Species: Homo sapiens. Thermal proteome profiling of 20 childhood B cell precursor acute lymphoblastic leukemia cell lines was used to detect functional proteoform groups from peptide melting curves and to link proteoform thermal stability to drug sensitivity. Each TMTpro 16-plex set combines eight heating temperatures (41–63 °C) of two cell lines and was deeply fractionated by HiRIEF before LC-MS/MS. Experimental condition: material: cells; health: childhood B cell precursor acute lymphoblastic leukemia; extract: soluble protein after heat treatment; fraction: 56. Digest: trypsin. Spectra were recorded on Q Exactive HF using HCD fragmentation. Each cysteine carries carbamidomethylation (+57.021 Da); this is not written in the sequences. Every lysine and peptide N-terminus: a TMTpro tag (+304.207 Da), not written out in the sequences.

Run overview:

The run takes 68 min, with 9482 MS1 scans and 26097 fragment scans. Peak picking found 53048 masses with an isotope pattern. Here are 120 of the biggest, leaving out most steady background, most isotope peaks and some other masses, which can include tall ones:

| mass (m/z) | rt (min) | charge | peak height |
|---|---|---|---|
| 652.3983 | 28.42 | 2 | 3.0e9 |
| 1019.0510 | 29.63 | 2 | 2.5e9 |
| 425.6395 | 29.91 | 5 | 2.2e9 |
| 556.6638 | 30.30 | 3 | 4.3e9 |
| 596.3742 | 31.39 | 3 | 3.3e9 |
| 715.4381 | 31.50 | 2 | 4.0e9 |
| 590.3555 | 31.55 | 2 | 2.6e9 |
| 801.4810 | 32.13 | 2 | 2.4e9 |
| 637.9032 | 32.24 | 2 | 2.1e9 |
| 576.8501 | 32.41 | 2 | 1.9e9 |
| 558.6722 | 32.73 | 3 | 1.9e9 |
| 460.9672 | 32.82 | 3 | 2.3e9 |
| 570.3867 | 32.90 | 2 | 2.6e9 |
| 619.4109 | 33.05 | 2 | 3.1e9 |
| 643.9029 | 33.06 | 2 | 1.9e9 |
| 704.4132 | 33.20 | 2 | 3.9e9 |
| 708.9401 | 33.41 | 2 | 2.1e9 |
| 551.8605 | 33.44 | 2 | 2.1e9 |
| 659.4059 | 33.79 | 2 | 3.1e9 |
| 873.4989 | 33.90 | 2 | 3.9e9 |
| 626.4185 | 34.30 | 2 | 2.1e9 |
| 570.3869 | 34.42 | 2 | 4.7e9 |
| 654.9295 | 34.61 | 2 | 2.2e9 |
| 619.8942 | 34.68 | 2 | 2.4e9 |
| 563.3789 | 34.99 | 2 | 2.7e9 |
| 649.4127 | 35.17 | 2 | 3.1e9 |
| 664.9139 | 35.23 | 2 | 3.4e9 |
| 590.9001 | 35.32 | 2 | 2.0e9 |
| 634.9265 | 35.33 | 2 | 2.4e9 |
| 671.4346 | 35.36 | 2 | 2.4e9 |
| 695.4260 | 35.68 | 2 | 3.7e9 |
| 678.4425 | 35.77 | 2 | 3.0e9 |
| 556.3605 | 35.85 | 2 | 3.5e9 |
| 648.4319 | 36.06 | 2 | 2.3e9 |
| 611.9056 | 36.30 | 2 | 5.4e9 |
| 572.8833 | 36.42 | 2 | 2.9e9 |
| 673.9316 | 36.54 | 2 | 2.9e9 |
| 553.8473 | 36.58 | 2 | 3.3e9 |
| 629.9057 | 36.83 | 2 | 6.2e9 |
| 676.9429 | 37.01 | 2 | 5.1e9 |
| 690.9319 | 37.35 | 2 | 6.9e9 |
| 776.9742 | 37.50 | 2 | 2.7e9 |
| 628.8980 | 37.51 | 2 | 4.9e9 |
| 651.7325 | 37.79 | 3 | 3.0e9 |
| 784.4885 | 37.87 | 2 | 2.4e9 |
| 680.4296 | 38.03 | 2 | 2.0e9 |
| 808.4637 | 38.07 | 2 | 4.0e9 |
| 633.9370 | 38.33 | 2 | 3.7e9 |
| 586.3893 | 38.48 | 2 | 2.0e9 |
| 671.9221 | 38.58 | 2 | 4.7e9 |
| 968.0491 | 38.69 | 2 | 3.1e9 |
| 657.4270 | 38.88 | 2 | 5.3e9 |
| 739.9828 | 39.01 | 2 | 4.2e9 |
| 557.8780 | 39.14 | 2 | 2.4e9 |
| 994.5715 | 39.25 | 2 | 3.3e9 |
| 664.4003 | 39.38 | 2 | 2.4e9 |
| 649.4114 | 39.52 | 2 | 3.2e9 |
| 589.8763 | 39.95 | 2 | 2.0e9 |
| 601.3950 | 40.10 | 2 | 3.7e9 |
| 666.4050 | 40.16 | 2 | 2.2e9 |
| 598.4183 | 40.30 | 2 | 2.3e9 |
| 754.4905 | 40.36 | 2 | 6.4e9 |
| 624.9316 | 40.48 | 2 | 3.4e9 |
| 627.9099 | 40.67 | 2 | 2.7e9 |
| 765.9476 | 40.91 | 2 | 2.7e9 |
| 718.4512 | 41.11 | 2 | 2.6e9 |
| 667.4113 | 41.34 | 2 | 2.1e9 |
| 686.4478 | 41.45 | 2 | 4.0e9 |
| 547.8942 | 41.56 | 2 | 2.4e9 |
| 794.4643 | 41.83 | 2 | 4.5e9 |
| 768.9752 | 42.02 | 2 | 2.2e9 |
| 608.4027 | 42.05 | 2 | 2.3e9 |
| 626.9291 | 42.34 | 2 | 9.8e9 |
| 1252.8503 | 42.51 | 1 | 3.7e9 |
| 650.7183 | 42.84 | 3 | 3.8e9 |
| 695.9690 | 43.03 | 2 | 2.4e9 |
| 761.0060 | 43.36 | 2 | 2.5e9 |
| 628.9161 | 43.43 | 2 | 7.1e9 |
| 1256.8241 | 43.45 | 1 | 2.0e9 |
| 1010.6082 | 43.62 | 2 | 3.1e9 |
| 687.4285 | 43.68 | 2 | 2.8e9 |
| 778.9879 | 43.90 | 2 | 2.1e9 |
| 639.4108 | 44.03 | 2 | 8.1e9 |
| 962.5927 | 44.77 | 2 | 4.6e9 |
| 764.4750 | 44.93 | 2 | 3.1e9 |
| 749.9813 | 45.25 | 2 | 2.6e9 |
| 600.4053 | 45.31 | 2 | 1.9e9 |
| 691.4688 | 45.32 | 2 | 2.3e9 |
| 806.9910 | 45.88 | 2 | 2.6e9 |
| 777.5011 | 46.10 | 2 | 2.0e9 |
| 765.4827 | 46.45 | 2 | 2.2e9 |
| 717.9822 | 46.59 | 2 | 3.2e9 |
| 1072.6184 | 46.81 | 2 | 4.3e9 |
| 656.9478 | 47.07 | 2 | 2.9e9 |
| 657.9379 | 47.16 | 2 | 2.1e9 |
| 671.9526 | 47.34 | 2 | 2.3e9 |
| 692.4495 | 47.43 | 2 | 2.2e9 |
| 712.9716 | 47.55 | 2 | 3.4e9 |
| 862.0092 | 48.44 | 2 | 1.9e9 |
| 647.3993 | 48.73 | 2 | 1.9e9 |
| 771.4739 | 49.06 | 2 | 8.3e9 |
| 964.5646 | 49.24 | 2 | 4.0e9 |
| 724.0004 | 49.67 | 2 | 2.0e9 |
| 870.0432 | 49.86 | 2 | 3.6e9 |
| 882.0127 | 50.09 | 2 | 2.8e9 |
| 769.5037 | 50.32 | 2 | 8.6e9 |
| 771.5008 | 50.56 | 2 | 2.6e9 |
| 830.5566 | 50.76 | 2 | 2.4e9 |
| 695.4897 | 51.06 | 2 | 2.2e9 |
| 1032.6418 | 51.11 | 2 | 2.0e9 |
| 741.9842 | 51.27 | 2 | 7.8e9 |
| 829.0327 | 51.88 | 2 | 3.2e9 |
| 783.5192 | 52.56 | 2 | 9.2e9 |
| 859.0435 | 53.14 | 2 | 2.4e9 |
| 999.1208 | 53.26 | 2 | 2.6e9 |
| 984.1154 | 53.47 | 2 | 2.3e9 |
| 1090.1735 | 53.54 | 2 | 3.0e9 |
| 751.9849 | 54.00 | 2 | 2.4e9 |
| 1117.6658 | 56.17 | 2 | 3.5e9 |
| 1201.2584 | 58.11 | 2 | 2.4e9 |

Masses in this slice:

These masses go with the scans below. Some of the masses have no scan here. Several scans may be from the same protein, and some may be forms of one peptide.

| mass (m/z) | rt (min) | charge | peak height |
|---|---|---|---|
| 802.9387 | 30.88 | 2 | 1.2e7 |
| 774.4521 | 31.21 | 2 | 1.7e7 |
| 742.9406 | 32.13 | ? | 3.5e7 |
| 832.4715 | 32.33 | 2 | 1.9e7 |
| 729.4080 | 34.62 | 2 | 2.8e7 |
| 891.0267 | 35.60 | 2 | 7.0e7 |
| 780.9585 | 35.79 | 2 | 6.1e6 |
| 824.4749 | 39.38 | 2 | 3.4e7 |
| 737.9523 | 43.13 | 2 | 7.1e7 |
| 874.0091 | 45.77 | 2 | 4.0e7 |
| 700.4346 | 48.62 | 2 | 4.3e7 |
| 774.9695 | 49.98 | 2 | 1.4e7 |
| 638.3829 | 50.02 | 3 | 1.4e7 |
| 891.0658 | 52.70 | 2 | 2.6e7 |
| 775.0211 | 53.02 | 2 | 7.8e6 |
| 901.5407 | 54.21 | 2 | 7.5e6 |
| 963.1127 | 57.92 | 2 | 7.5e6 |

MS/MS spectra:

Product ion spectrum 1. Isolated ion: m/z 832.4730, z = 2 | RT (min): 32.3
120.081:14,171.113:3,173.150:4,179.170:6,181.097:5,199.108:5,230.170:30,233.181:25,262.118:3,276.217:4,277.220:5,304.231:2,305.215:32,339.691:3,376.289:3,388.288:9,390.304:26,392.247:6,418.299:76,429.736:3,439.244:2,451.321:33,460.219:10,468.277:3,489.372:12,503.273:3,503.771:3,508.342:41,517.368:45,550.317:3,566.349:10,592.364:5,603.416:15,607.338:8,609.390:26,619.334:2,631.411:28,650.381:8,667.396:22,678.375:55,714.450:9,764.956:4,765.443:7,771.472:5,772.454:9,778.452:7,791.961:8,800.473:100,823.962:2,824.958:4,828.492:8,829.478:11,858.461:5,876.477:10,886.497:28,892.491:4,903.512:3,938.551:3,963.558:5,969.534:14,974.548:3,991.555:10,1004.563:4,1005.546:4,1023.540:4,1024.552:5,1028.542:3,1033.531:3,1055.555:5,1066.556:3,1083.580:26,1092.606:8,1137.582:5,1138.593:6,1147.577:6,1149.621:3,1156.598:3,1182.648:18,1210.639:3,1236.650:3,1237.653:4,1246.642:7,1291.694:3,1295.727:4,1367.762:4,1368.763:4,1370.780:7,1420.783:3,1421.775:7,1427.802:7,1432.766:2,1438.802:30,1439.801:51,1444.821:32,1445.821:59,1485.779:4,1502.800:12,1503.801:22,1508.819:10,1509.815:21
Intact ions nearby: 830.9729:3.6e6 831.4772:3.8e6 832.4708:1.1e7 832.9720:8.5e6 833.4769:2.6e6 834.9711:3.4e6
Labelled peaks: y1 at 451.321; y2 at 508.342; y3 at 609.390; y4 at 772.454; y5 at 829.478; y6 at 886.497; y7 at 1033.531; y8 at 1147.577; y9 at 1246.642; b1 at 418.299; b2 at 517.368; b3 at 631.411; b4 at 778.452; b6 at 892.491; b7 at 1055.555; b8 at 1156.598; y3-NH3 at 592.364; y7-CH4SO at 969.534; y8-CH4SO at 1083.580; y9-CH4SO at 1182.648; b4-CH4SO at 714.450; b5-CH4SO at 771.472; b6-CH4SO at 828.492; b7-CH4SO at 991.555; b8-CH4SO at 1092.606; b8-H2O at 1138.593; b9-CH4SO at 1149.621; a1 at 390.304; a2 at 489.372; a3 at 603.416; precursor-CH4SO(2+) at 800.473; precursor-NH3(2+) at 823.962; tag ion at 305.215
Best candidate: LVNM(ox)GGYTGK
Estimated probability: 99%

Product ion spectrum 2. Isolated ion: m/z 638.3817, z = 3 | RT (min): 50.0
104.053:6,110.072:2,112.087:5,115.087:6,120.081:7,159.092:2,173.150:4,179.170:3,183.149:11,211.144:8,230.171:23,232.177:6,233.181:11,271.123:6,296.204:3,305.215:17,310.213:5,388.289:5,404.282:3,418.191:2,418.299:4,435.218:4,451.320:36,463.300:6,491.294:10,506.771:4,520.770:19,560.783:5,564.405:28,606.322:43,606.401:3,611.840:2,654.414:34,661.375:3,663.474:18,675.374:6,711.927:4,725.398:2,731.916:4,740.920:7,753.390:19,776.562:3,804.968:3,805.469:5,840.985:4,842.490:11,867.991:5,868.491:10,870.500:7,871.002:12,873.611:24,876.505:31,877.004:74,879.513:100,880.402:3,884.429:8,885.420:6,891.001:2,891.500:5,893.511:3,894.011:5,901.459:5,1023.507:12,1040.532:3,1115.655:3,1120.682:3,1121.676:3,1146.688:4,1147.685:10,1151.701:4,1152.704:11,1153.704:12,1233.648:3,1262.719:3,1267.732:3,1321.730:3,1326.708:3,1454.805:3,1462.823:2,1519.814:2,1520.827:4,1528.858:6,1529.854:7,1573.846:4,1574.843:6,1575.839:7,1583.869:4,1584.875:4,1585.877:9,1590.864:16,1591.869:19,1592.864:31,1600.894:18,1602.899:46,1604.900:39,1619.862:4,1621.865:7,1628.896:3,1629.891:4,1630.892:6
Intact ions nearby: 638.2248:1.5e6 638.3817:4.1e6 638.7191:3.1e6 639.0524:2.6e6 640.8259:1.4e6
Labelled peaks: y1 at 451.320; y2 at 564.405; y3 at 663.474; y4 at 776.562; y5 at 873.611; y8(2+) at 654.414; y9(2+) at 711.927; b1 at 491.294; b2 at 606.322; b3 at 753.390; b4 at 884.429; b5 at 1040.532; b5(2+) at 520.770; b8(2+) at 675.374; b9 at 1462.823; b9(2+) at 731.916; b5-NH3 at 1023.507; b6-NH3(2+) at 560.783; b7-NH3 at 1233.648; a1 at 463.300; a3 at 725.398; internal-PIV at 310.213; internal-FMR at 435.218; M immonium at 104.053; R-NH3 immonium at 112.087; F immonium at 120.081; W immonium at 159.092; tag ion at 305.215
Best candidate: WDFMRPIVLK
Estimated probability: 99%

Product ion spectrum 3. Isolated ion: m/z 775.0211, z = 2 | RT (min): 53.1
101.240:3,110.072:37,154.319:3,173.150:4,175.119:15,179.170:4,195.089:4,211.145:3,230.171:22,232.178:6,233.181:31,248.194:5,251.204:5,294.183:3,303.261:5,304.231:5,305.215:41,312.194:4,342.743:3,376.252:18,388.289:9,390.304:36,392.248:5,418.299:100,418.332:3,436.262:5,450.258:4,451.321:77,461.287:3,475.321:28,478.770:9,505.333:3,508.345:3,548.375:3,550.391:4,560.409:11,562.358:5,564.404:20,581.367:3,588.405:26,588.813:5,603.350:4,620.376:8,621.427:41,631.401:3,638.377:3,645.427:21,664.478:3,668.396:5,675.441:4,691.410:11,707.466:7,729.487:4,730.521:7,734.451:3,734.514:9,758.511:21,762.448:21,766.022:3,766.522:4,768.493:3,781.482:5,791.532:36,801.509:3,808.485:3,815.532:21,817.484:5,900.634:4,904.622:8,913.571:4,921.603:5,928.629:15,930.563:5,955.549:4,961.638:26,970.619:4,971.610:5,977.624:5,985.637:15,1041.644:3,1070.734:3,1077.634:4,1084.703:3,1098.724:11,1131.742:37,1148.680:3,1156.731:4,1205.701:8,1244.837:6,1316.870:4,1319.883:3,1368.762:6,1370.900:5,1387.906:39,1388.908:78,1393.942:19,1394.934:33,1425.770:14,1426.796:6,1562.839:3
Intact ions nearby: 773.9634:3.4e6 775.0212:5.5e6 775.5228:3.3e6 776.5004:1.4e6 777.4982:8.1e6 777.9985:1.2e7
Labelled peaks: y1 at 451.321; y2 at 564.404; y3 at 621.427; y4 at 734.514; y5 at 791.532; y6 at 904.622; y7 at 961.638; y9 at 1131.742; b1 at 418.299; b2 at 475.321; b3 at 588.405; b4 at 645.427; b5 at 758.511; b6 at 815.532; b8 at 985.637; b9 at 1098.724; a1 at 390.304; a3 at 560.409; a5 at 730.521; a9 at 1070.734; precursor-H2O(2+) at 766.022; tag ion at 305.215; precursor-H2O(2+) 13C at 766.522
Best candidate: LGLGLGLGLK
Estimated probability: 99%

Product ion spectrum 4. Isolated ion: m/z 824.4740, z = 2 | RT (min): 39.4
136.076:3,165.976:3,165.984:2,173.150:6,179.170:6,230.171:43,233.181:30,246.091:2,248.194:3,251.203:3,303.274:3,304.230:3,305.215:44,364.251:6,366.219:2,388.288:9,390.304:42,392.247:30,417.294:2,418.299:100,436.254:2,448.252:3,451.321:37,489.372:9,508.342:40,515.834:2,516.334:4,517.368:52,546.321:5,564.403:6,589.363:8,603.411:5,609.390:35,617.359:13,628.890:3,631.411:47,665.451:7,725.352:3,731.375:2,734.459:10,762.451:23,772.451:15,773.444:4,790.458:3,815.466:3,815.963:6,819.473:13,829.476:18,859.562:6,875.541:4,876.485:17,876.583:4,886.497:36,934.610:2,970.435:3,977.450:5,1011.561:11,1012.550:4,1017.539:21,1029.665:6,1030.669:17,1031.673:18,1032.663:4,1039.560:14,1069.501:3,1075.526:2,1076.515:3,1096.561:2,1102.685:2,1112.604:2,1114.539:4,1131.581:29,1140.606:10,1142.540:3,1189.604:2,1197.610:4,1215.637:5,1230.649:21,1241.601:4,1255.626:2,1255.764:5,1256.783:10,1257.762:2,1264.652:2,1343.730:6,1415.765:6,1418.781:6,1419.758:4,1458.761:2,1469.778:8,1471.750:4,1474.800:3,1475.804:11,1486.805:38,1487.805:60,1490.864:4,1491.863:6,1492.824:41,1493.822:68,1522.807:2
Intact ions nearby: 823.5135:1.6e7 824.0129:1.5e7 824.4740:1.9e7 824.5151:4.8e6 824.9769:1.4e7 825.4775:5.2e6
Compared with scan 1, this peptide measures about 16.00 Da lighter. Recurring here: scan 1's b2, b3, y1, y2, y3, y4, y5 and y6. Shifted by that mass: that scan's b4 to 762.451, b7 to 1039.560, b8 to 1140.606, y7 to 1017.539, y8 to 1131.581.
Labelled peaks: y1 at 451.321; y2 at 508.342; y3 at 609.390; y4 at 772.451; y5 at 829.476; y6 at 886.497; y7 at 1017.539; y8 at 1131.581; y9 at 1230.649; b1 at 418.299; b2 at 517.368; b3 at 631.411; b4 at 762.451; b5 at 819.473; b7 at 1039.560; b8 at 1140.606; a1 at 390.304; a2 at 489.372; a3 at 603.411; a4 at 734.459; a7 at 1011.561; a8 at 1112.604; precursor-H2O(2+) at 815.466; precursor-NH3(2+) at 815.963; internal-NM at 246.091; Y immonium at 136.076; tag ion at 305.215
Best candidate: LVNMGGYTGK
Estimated probability: 99%

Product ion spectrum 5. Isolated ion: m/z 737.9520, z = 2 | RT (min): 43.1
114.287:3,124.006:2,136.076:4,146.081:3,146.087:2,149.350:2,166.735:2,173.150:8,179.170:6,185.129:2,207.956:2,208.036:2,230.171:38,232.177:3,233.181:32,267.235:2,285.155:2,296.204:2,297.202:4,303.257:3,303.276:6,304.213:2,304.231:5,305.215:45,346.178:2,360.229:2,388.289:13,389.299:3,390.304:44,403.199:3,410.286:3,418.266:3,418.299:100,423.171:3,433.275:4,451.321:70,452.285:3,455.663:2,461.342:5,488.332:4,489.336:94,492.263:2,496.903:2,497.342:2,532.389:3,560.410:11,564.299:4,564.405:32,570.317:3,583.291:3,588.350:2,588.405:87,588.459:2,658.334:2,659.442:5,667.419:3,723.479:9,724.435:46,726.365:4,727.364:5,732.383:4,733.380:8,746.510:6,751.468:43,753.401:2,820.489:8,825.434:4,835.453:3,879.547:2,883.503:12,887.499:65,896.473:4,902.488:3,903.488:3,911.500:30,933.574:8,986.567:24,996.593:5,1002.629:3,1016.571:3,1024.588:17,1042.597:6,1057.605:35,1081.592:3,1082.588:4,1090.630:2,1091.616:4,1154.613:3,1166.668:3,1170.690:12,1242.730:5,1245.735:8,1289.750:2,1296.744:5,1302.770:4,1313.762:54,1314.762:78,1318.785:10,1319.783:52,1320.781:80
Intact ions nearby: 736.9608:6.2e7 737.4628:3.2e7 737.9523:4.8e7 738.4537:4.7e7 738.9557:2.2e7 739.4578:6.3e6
Labelled peaks: y1 at 451.321; y2 at 564.405; y3 at 724.435; y4 at 887.499; y5 at 986.567; y6 at 1057.605; b1 at 418.299; b2 at 489.336; b3 at 588.405; b4 at 751.468; b5 at 911.500; b6 at 1024.588; a1 at 390.304; a2 at 461.342; a3 at 560.410; a5 at 883.503; a6 at 996.593; internal-VYC at 423.171; Y immonium at 136.076; tag ion at 305.215
Best candidate: LAVYCLK
Estimated probability: 99%

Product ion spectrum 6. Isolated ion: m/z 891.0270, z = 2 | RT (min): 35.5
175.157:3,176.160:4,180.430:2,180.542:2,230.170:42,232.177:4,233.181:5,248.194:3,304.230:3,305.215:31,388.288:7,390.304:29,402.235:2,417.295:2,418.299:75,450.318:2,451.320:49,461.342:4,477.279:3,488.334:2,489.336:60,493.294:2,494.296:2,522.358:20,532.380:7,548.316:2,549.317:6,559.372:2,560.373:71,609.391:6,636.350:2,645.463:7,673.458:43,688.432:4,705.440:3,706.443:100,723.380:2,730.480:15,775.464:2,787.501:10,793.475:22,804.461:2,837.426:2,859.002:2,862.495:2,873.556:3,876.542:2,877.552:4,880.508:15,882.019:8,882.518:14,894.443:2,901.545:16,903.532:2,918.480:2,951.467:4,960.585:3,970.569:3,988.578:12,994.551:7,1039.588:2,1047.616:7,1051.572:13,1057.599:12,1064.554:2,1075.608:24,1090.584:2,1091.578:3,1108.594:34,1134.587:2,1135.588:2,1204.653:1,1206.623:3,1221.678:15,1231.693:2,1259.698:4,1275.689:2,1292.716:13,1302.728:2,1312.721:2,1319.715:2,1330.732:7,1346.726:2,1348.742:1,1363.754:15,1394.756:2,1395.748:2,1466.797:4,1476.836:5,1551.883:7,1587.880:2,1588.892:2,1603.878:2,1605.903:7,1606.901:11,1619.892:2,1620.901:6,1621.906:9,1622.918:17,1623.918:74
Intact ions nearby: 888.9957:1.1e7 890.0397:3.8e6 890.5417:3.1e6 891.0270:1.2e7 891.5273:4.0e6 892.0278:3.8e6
Labelled peaks: y1 at 451.320; y2 at 522.358; y3 at 609.391; y4 at 706.443; y5 at 793.475; y6 at 880.508; y7 at 994.551; y8 at 1051.572; y9 at 1108.594; y10 at 1221.678; y11 at 1292.716; y12 at 1363.754; b1 at 418.299; b2 at 489.336; b3 at 560.373; b4 at 673.458; b5 at 730.480; b6 at 787.501; b7 at 901.545; b8 at 988.578; b9 at 1075.608; b11 at 1259.698; b12 at 1330.732; y4-H2O at 688.432; y5-H2O at 775.464; y6-H2O at 862.495; y9-H2O at 1090.584; y10-NH3 at 1204.653; y11-NH3 at 1275.689; y12-NH3 at 1346.726; b8-H2O at 970.569; b9-H2O at 1057.599; b12-H2O at 1312.721; a1 at 390.304; a2 at 461.342; a3 at 532.380; a4 at 645.463; a8 at 960.585; a9 at 1047.616; a11 at 1231.693; a12 at 1302.728; precursor-H2O(2+) at 882.019; precursor-NH3(2+) at 882.518; tag ion at 305.215
Best candidate: LAALGGNSSPSAK
Estimated probability: 99%

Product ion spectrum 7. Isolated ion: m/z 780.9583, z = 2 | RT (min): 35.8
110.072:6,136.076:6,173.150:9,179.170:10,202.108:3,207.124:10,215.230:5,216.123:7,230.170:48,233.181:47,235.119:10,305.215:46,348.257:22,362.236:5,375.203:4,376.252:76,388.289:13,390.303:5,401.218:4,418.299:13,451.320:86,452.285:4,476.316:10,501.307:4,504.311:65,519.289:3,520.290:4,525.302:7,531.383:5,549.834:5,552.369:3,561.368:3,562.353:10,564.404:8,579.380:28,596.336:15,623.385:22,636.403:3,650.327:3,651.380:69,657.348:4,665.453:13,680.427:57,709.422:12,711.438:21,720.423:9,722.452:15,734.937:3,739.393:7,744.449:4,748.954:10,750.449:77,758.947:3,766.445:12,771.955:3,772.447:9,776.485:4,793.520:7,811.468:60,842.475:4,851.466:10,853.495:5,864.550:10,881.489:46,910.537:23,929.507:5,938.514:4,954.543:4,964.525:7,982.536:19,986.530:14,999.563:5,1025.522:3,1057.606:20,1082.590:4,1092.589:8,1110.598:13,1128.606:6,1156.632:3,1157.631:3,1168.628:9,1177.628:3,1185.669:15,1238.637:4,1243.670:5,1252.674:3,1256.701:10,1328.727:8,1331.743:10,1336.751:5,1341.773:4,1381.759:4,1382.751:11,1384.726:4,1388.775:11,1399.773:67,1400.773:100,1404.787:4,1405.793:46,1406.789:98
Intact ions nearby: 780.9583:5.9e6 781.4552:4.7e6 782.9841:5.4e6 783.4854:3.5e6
Labelled peaks: y1 at 451.320; y2 at 579.380; y3 at 680.427; y4 at 811.468; y5 at 910.537; y6 at 1057.606; y7 at 1185.669; b1 at 376.252; b2 at 504.311; b3 at 651.380; b4 at 750.449; b5 at 881.489; b6 at 982.536; b7 at 1110.598; y2-H2O at 561.368; y2-NH3 at 562.353; y7-NH3 at 1168.628; b6-H2O at 964.525; b7-H2O at 1092.589; a1 at 348.257; a2 at 476.316; a3 at 623.385; a4 at 722.452; a5 at 853.495; a6 at 954.543; precursor-H2O(2+) at 771.955; precursor-NH3(2+) at 772.447; internal-QFV at 375.203; tag ion at 305.215
Best candidate: AQFVMTQK
Estimated probability: 99%

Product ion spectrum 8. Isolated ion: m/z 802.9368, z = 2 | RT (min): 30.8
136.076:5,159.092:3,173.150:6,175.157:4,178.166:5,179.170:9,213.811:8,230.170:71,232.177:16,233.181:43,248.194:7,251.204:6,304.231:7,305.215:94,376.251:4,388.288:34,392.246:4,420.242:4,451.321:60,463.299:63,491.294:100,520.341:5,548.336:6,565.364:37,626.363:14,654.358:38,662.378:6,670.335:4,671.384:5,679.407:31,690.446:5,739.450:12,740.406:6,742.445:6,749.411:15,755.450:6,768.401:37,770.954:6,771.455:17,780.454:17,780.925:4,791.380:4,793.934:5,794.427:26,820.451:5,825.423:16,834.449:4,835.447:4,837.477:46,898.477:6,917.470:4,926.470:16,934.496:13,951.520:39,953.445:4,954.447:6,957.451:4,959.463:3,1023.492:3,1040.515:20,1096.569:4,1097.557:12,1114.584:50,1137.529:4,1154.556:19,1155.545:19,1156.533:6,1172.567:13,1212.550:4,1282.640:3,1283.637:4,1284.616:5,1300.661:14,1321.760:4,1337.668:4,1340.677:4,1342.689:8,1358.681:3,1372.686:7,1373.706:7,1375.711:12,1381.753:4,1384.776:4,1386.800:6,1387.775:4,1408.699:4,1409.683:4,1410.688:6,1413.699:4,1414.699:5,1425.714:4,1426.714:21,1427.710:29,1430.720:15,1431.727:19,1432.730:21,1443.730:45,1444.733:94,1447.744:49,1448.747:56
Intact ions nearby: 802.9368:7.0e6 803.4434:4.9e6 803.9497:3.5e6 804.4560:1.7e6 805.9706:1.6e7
Labelled peaks: y1 at 451.321; y2 at 565.364; y3 at 679.407; y4 at 780.454; y5 at 837.477; y6 at 951.520; y7 at 1114.584; b1 at 491.294; b2 at 654.358; b3 at 768.401; b4 at 825.423; b5 at 926.470; b6 at 1040.515; b7 at 1154.556; y2-NH3 at 548.336; y3-NH3 at 662.378; y5-NH3 at 820.451; y6-NH3 at 934.496; y7-H2O at 1096.569; y7-NH3 at 1097.557; b6-NH3 at 1023.492; b7-NH3 at 1137.529; a1 at 463.299; a2 at 626.363; a3 at 740.406; a5 at 898.477; precursor-H2O(2+) at 793.934; precursor-NH3(2+) at 794.427; Y immonium at 136.076; W immonium at 159.092; tag ion at 305.215
Best candidate: WYNGTNNK
Estimated probability: 99%

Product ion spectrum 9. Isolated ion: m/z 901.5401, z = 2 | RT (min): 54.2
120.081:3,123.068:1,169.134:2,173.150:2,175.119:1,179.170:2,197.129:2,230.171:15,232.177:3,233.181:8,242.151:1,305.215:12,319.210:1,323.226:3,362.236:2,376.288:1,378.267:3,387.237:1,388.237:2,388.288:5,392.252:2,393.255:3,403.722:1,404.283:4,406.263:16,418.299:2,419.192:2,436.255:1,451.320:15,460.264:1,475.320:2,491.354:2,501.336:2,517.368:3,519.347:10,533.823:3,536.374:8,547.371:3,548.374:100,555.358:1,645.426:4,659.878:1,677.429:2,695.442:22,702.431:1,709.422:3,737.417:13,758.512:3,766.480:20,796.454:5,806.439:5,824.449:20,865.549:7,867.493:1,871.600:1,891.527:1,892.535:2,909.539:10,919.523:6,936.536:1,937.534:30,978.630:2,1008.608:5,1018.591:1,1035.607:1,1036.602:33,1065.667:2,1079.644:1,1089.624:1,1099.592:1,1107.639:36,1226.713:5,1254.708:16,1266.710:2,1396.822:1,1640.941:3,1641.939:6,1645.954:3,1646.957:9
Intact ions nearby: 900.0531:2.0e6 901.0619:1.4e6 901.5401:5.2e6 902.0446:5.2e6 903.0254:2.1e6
Labelled peaks: y1 at 451.320; y2 at 548.374; y3 at 695.442; y4 at 766.480; y5 at 865.549; y6 at 978.630; y7 at 1065.667; y9 at 1396.822; b1 at 406.263; b2 at 519.347; b3 at 737.417; b4 at 824.449; b5 at 937.534; b6 at 1036.602; b7 at 1107.639; b8 at 1254.708; y3-H2O at 677.429; y8-NH3 at 1266.710; b2-H2O at 501.336; b4-H2O at 806.439; b5-H2O at 919.523; b6-H2O at 1018.591; b7-H2O at 1089.624; a1 at 378.267; a2 at 491.354; a3 at 709.422; a4 at 796.454; a5 at 909.539; a6 at 1008.608; a7 at 1079.644; a8 at 1226.713; precursor-H2O(2+) at 892.535; internal-LW(diox)S at 419.192; F immonium at 120.081; tag ion at 305.215
Best candidate: TLW(diox)SLVAFPK
Estimated probability: 90%

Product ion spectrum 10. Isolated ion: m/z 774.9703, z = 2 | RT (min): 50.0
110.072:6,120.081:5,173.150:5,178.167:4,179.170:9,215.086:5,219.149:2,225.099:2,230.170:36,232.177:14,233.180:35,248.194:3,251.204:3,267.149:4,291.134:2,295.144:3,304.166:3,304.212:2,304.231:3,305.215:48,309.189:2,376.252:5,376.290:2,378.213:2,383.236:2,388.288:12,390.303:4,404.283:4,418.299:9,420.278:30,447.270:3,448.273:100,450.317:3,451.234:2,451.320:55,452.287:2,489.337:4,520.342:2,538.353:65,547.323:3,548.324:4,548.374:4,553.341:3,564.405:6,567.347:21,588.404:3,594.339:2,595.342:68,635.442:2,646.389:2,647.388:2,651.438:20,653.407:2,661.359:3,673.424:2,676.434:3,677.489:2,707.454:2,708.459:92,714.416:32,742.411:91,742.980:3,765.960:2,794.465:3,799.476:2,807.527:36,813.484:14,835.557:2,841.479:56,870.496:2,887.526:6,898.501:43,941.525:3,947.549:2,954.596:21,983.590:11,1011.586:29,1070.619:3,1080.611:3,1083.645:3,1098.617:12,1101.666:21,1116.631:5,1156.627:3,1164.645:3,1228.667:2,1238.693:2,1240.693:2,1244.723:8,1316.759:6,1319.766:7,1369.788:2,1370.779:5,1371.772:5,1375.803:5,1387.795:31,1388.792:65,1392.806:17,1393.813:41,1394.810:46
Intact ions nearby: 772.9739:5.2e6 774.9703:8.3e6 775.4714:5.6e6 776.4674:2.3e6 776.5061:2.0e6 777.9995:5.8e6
Labelled peaks: y1 at 451.320; y2 at 538.353; y3 at 651.438; y4 at 708.459; y5 at 807.527; y6 at 954.596; y7 at 1101.666; b1 at 448.273; b2 at 595.342; b3 at 742.411; b4 at 841.479; b5 at 898.501; b6 at 1011.586; b7 at 1098.617; y2-H2O at 520.342; y7-H2O at 1083.645; b7-H2O at 1080.611; a1 at 420.278; a2 at 567.347; a3 at 714.416; a4 at 813.484; a6 at 983.590; a7 at 1070.619; precursor-H2O(2+) at 765.960; internal-FF-CO at 267.149; internal-FF at 295.144; internal-FVG at 304.166; internal-FFVG at 451.234; F immonium at 120.081; tag ion at 305.215
Best candidate: E(me)FFVGLSK
Estimated probability: 90%

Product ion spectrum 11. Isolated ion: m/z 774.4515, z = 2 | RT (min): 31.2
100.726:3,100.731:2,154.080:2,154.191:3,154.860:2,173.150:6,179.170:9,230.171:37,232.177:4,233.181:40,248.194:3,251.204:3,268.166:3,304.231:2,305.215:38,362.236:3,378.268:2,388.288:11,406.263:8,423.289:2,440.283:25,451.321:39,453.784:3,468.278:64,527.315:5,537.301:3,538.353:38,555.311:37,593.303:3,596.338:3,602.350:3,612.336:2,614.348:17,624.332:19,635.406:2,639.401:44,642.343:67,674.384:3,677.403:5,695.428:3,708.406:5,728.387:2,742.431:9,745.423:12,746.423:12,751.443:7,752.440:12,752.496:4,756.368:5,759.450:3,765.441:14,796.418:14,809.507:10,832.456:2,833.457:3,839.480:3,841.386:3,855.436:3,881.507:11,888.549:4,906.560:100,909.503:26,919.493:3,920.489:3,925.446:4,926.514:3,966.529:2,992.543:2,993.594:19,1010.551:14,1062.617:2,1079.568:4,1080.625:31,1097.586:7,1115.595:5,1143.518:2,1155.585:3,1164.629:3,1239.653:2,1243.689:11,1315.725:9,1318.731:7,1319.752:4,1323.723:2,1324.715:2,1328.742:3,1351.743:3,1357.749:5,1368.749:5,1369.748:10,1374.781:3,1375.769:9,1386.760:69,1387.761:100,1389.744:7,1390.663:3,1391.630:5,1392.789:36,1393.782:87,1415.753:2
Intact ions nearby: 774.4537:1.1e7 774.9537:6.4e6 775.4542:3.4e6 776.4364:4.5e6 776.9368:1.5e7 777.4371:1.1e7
Labelled peaks: y1 at 451.321; y2 at 538.353; y3 at 639.401; y5 at 809.507; y6 at 906.560; y6(2+) at 453.784; y7 at 993.594; y8 at 1080.625; b1 at 468.278; b2 at 555.311; b3 at 642.343; b5 at 796.418; b6 at 909.503; b7 at 1010.551; b8 at 1097.586; y6-H2O at 888.549; y8-H2O at 1062.617; b2-H2O at 537.301; b3-H2O at 624.332; b7-H2O at 992.543; b8-H2O at 1079.568; a1 at 440.283; a2 at 527.315; a3 at 614.348; a6 at 881.507; precursor-H2O(2+) at 765.441; internal-PGL at 268.166; tag ion at 305.215
Best candidate: YSSPGLTSK
Estimated probability: 99%

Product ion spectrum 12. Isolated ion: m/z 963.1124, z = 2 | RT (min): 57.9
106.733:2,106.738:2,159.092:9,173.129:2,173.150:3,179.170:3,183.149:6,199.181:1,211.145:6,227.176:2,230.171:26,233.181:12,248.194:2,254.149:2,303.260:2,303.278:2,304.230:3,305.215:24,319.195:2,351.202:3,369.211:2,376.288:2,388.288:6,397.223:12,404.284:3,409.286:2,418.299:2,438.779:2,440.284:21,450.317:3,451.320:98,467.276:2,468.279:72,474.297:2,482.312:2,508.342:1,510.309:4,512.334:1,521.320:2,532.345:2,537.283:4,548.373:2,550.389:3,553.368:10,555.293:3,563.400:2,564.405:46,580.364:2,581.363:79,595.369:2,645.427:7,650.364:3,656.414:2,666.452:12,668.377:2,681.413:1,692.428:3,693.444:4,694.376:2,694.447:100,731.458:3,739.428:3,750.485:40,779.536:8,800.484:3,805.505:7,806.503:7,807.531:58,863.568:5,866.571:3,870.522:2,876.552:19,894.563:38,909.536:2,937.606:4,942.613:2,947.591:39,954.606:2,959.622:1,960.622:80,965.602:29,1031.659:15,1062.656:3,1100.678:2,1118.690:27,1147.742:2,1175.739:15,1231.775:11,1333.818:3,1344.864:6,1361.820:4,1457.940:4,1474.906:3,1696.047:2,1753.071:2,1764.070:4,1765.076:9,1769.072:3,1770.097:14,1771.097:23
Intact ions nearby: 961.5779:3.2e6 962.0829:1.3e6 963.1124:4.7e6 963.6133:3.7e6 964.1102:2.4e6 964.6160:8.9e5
Labelled peaks: y1 at 451.320; y2 at 564.405; y3 at 750.485; y4 at 863.568; y5 at 960.622; y6 at 1031.659; y7 at 1118.690; y8 at 1231.775; y9 at 1344.864; y10 at 1457.940; b1 at 468.279; b2 at 581.363; b3 at 694.447; b4 at 807.531; b5 at 894.563; b6 at 965.602; b7 at 1062.656; b8 at 1175.739; b9 at 1361.820; b10 at 1474.906; y7-H2O at 1100.678; b5-H2O at 876.552; b6-H2O at 947.591; a1 at 440.284; a2 at 553.368; a3 at 666.452; a4 at 779.536; a5 at 866.571; a6 at 937.606; a8 at 1147.742; a9 at 1333.818; precursor-NH3(2+) at 954.606; internal-PL-CO at 183.149; internal-LL-CO at 199.181; internal-PL at 211.145; internal-LL at 227.176; internal-ISAP at 369.211; internal-PLW at 397.223; internal-PLWI at 510.309; W immonium at 159.092; tag ion at 305.215
Best candidate: YLLISAPLWIK
Estimated probability: 99%

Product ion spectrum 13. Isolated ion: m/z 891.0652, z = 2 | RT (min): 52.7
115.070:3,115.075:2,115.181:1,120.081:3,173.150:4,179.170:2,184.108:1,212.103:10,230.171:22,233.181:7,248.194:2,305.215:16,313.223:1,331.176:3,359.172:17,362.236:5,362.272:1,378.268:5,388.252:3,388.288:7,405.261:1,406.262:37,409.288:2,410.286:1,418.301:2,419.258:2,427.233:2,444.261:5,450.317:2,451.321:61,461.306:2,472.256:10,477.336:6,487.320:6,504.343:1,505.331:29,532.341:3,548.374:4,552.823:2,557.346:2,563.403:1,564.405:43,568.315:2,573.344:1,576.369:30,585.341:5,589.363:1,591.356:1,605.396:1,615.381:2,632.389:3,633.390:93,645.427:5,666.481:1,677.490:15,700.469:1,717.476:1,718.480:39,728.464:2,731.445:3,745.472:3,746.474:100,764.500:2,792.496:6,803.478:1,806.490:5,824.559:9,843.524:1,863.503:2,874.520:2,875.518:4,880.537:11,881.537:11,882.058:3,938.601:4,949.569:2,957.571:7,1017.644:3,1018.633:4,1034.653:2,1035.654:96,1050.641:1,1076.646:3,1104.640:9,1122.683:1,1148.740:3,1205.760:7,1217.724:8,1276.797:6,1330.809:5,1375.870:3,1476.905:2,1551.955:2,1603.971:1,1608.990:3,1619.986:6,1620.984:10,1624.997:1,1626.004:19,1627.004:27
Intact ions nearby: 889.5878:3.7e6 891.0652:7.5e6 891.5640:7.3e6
Labelled peaks: y1 at 451.321; y2 at 564.405; y3 at 677.490; y4 at 824.559; y5 at 938.601; y6 at 1035.654; y7 at 1148.740; y8 at 1205.760; y9 at 1276.797; y10 at 1375.870; b1 at 406.262; b2 at 505.331; b3 at 576.369; b4 at 633.390; b5 at 746.474; b6 at 843.524; b7 at 957.571; b8 at 1104.640; b9 at 1217.724; b10 at 1330.809; y6-NH3 at 1018.633; b2-H2O at 487.320; b4-H2O at 615.381; b5-H2O at 728.464; a1 at 378.268; a2 at 477.336; a3 at 548.374; a4 at 605.396; a5 at 718.480; a8 at 1076.646; precursor-H2O(2+) at 882.058; internal-PN-CO at 184.108; internal-PN at 212.103; internal-PNF at 359.172; internal-IPNF at 472.256; internal-PNFIL at 585.341; F immonium at 120.081; tag ion at 305.215
Best candidate: TVAGIPNFILK
Estimated probability: 99%

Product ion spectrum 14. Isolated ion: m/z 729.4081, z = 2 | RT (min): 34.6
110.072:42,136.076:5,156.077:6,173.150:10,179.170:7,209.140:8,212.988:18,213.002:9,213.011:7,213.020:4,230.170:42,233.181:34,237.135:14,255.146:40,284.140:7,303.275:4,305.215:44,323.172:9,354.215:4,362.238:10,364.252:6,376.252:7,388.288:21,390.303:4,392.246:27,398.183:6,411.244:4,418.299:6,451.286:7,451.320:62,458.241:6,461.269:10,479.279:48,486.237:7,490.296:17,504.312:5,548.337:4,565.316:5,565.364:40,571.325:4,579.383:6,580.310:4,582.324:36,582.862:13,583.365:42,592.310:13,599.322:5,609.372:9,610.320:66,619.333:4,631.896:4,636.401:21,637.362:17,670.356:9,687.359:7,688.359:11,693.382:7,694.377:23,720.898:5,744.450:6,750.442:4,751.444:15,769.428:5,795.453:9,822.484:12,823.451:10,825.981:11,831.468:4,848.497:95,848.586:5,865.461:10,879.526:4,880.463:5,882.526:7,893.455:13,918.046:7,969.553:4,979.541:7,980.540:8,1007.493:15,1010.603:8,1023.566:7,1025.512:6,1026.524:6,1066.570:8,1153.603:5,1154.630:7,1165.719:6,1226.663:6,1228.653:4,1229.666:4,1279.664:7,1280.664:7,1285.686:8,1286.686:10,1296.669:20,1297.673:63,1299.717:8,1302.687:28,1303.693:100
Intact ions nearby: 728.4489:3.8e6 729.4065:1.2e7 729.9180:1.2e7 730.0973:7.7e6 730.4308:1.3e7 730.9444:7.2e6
Labelled peaks: y1 at 451.320; y2 at 565.364; y3 at 751.444; y4 at 848.497; y5 at 979.541; y6 at 1066.570; b1 at 392.246; b2 at 479.279; b3 at 610.320; b5 at 893.455; b6 at 1007.493; y2-NH3 at 548.337; y4-NH3 at 831.468; b2-H2O at 461.269; b3-H2O at 592.310; a1 at 364.252; a2 at 451.286; a3 at 582.324; a5 at 865.461; precursor-NH3(2+) at 720.898; internal-PWN at 398.183; tag ion at 305.215; y5 13C at 980.540
Best candidate: SSMPWNK
Estimated probability: 99%

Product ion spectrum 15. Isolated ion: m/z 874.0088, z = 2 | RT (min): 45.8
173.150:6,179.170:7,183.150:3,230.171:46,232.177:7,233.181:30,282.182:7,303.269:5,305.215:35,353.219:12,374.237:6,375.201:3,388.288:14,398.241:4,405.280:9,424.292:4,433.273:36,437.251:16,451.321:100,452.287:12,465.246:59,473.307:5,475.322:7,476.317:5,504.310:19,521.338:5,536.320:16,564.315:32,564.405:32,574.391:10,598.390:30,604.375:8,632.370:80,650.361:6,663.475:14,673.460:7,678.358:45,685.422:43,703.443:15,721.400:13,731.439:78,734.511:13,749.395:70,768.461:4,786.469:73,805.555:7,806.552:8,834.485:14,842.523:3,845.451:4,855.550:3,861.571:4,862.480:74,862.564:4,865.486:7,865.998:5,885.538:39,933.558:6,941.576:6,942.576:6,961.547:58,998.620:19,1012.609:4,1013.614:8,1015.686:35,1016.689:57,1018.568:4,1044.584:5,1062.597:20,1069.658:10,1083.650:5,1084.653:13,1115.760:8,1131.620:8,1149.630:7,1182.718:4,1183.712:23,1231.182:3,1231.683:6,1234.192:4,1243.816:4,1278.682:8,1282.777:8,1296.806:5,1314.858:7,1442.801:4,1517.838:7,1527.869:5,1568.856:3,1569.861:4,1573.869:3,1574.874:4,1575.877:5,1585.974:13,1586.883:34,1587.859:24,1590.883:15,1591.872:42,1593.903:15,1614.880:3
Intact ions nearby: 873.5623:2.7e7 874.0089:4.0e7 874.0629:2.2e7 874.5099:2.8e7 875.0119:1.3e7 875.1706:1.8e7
Labelled peaks: y1 at 451.321; y2 at 598.390; y3 at 685.422; y4 at 786.469; y5 at 885.538; y6 at 998.620; y7 at 1069.658; y8 at 1183.712; y9 at 1282.777; b1 at 465.246; b2 at 564.315; b3 at 678.358; b4 at 749.395; b5 at 862.480; b6 at 961.547; b7 at 1062.597; b8 at 1149.630; y4-H2O at 768.461; b5-NH3 at 845.451; b7-H2O at 1044.584; b8-H2O at 1131.620; b9-H2O at 1278.682; a1 at 437.251; a2 at 536.320; a3 at 650.361; a4 at 721.400; a5 at 834.485; a6 at 933.558; internal-VNAL at 398.241; tag ion at 305.215
Best candidate: CVNALVTSFK
Estimated probability: 99%

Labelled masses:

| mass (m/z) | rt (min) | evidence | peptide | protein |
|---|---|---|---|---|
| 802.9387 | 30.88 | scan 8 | WYNGTNNK | GOT1 |
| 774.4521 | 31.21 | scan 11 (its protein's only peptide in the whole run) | YSSPGLTSK | MAPKAP1 (rests on one peptide) |
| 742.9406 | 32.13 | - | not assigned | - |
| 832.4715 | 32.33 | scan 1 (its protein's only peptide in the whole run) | LVNM(ox)GGYTGK | SLFN11 (or a close relative) (rests on one peptide) |
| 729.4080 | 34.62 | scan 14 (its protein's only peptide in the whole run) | SSMPWNK | NSUN2 (rests on one peptide) |
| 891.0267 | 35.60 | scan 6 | LAALGGNSSPSAK | RPLP2 |
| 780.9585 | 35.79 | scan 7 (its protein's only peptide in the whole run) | AQFVMTQK | TELO2 (rests on one peptide) |
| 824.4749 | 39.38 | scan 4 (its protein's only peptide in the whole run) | LVNMGGYTGK | SLFN11 (or a close relative) (rests on one peptide) |
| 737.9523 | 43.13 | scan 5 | LAVYCLK | POLD1 |
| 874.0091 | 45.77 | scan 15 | CVNALVTSFK | CUL5 |
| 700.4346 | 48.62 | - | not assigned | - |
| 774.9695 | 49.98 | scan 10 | E(me)FFVGLSK | DDAH2 (or a close relative) |
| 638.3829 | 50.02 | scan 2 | WDFMRPIVLK | CUL5 |
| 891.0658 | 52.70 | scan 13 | TVAGIPNFILK | FOCAD |
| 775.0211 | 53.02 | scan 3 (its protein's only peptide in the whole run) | LGLGLGLGLK | RBM42 (rests on one peptide) |
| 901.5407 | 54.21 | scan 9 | TLW(diox)SLVAFPK | CUL5 |
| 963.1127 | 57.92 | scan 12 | YLLISAPLWIK | FOCAD |

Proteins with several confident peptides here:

- Scans 2, 9 and 15: 3 peptides of Cullin-5 (CUL5, Q93034). These scans cover residues 19-28, 265-274 and 633-642 of its 780 residues.
- Scans 12 and 13: 2 peptides of Focadhesin (FOCAD, Q5VW36). These scans cover residues 809-819 and 1465-1475 of its 1801 residues.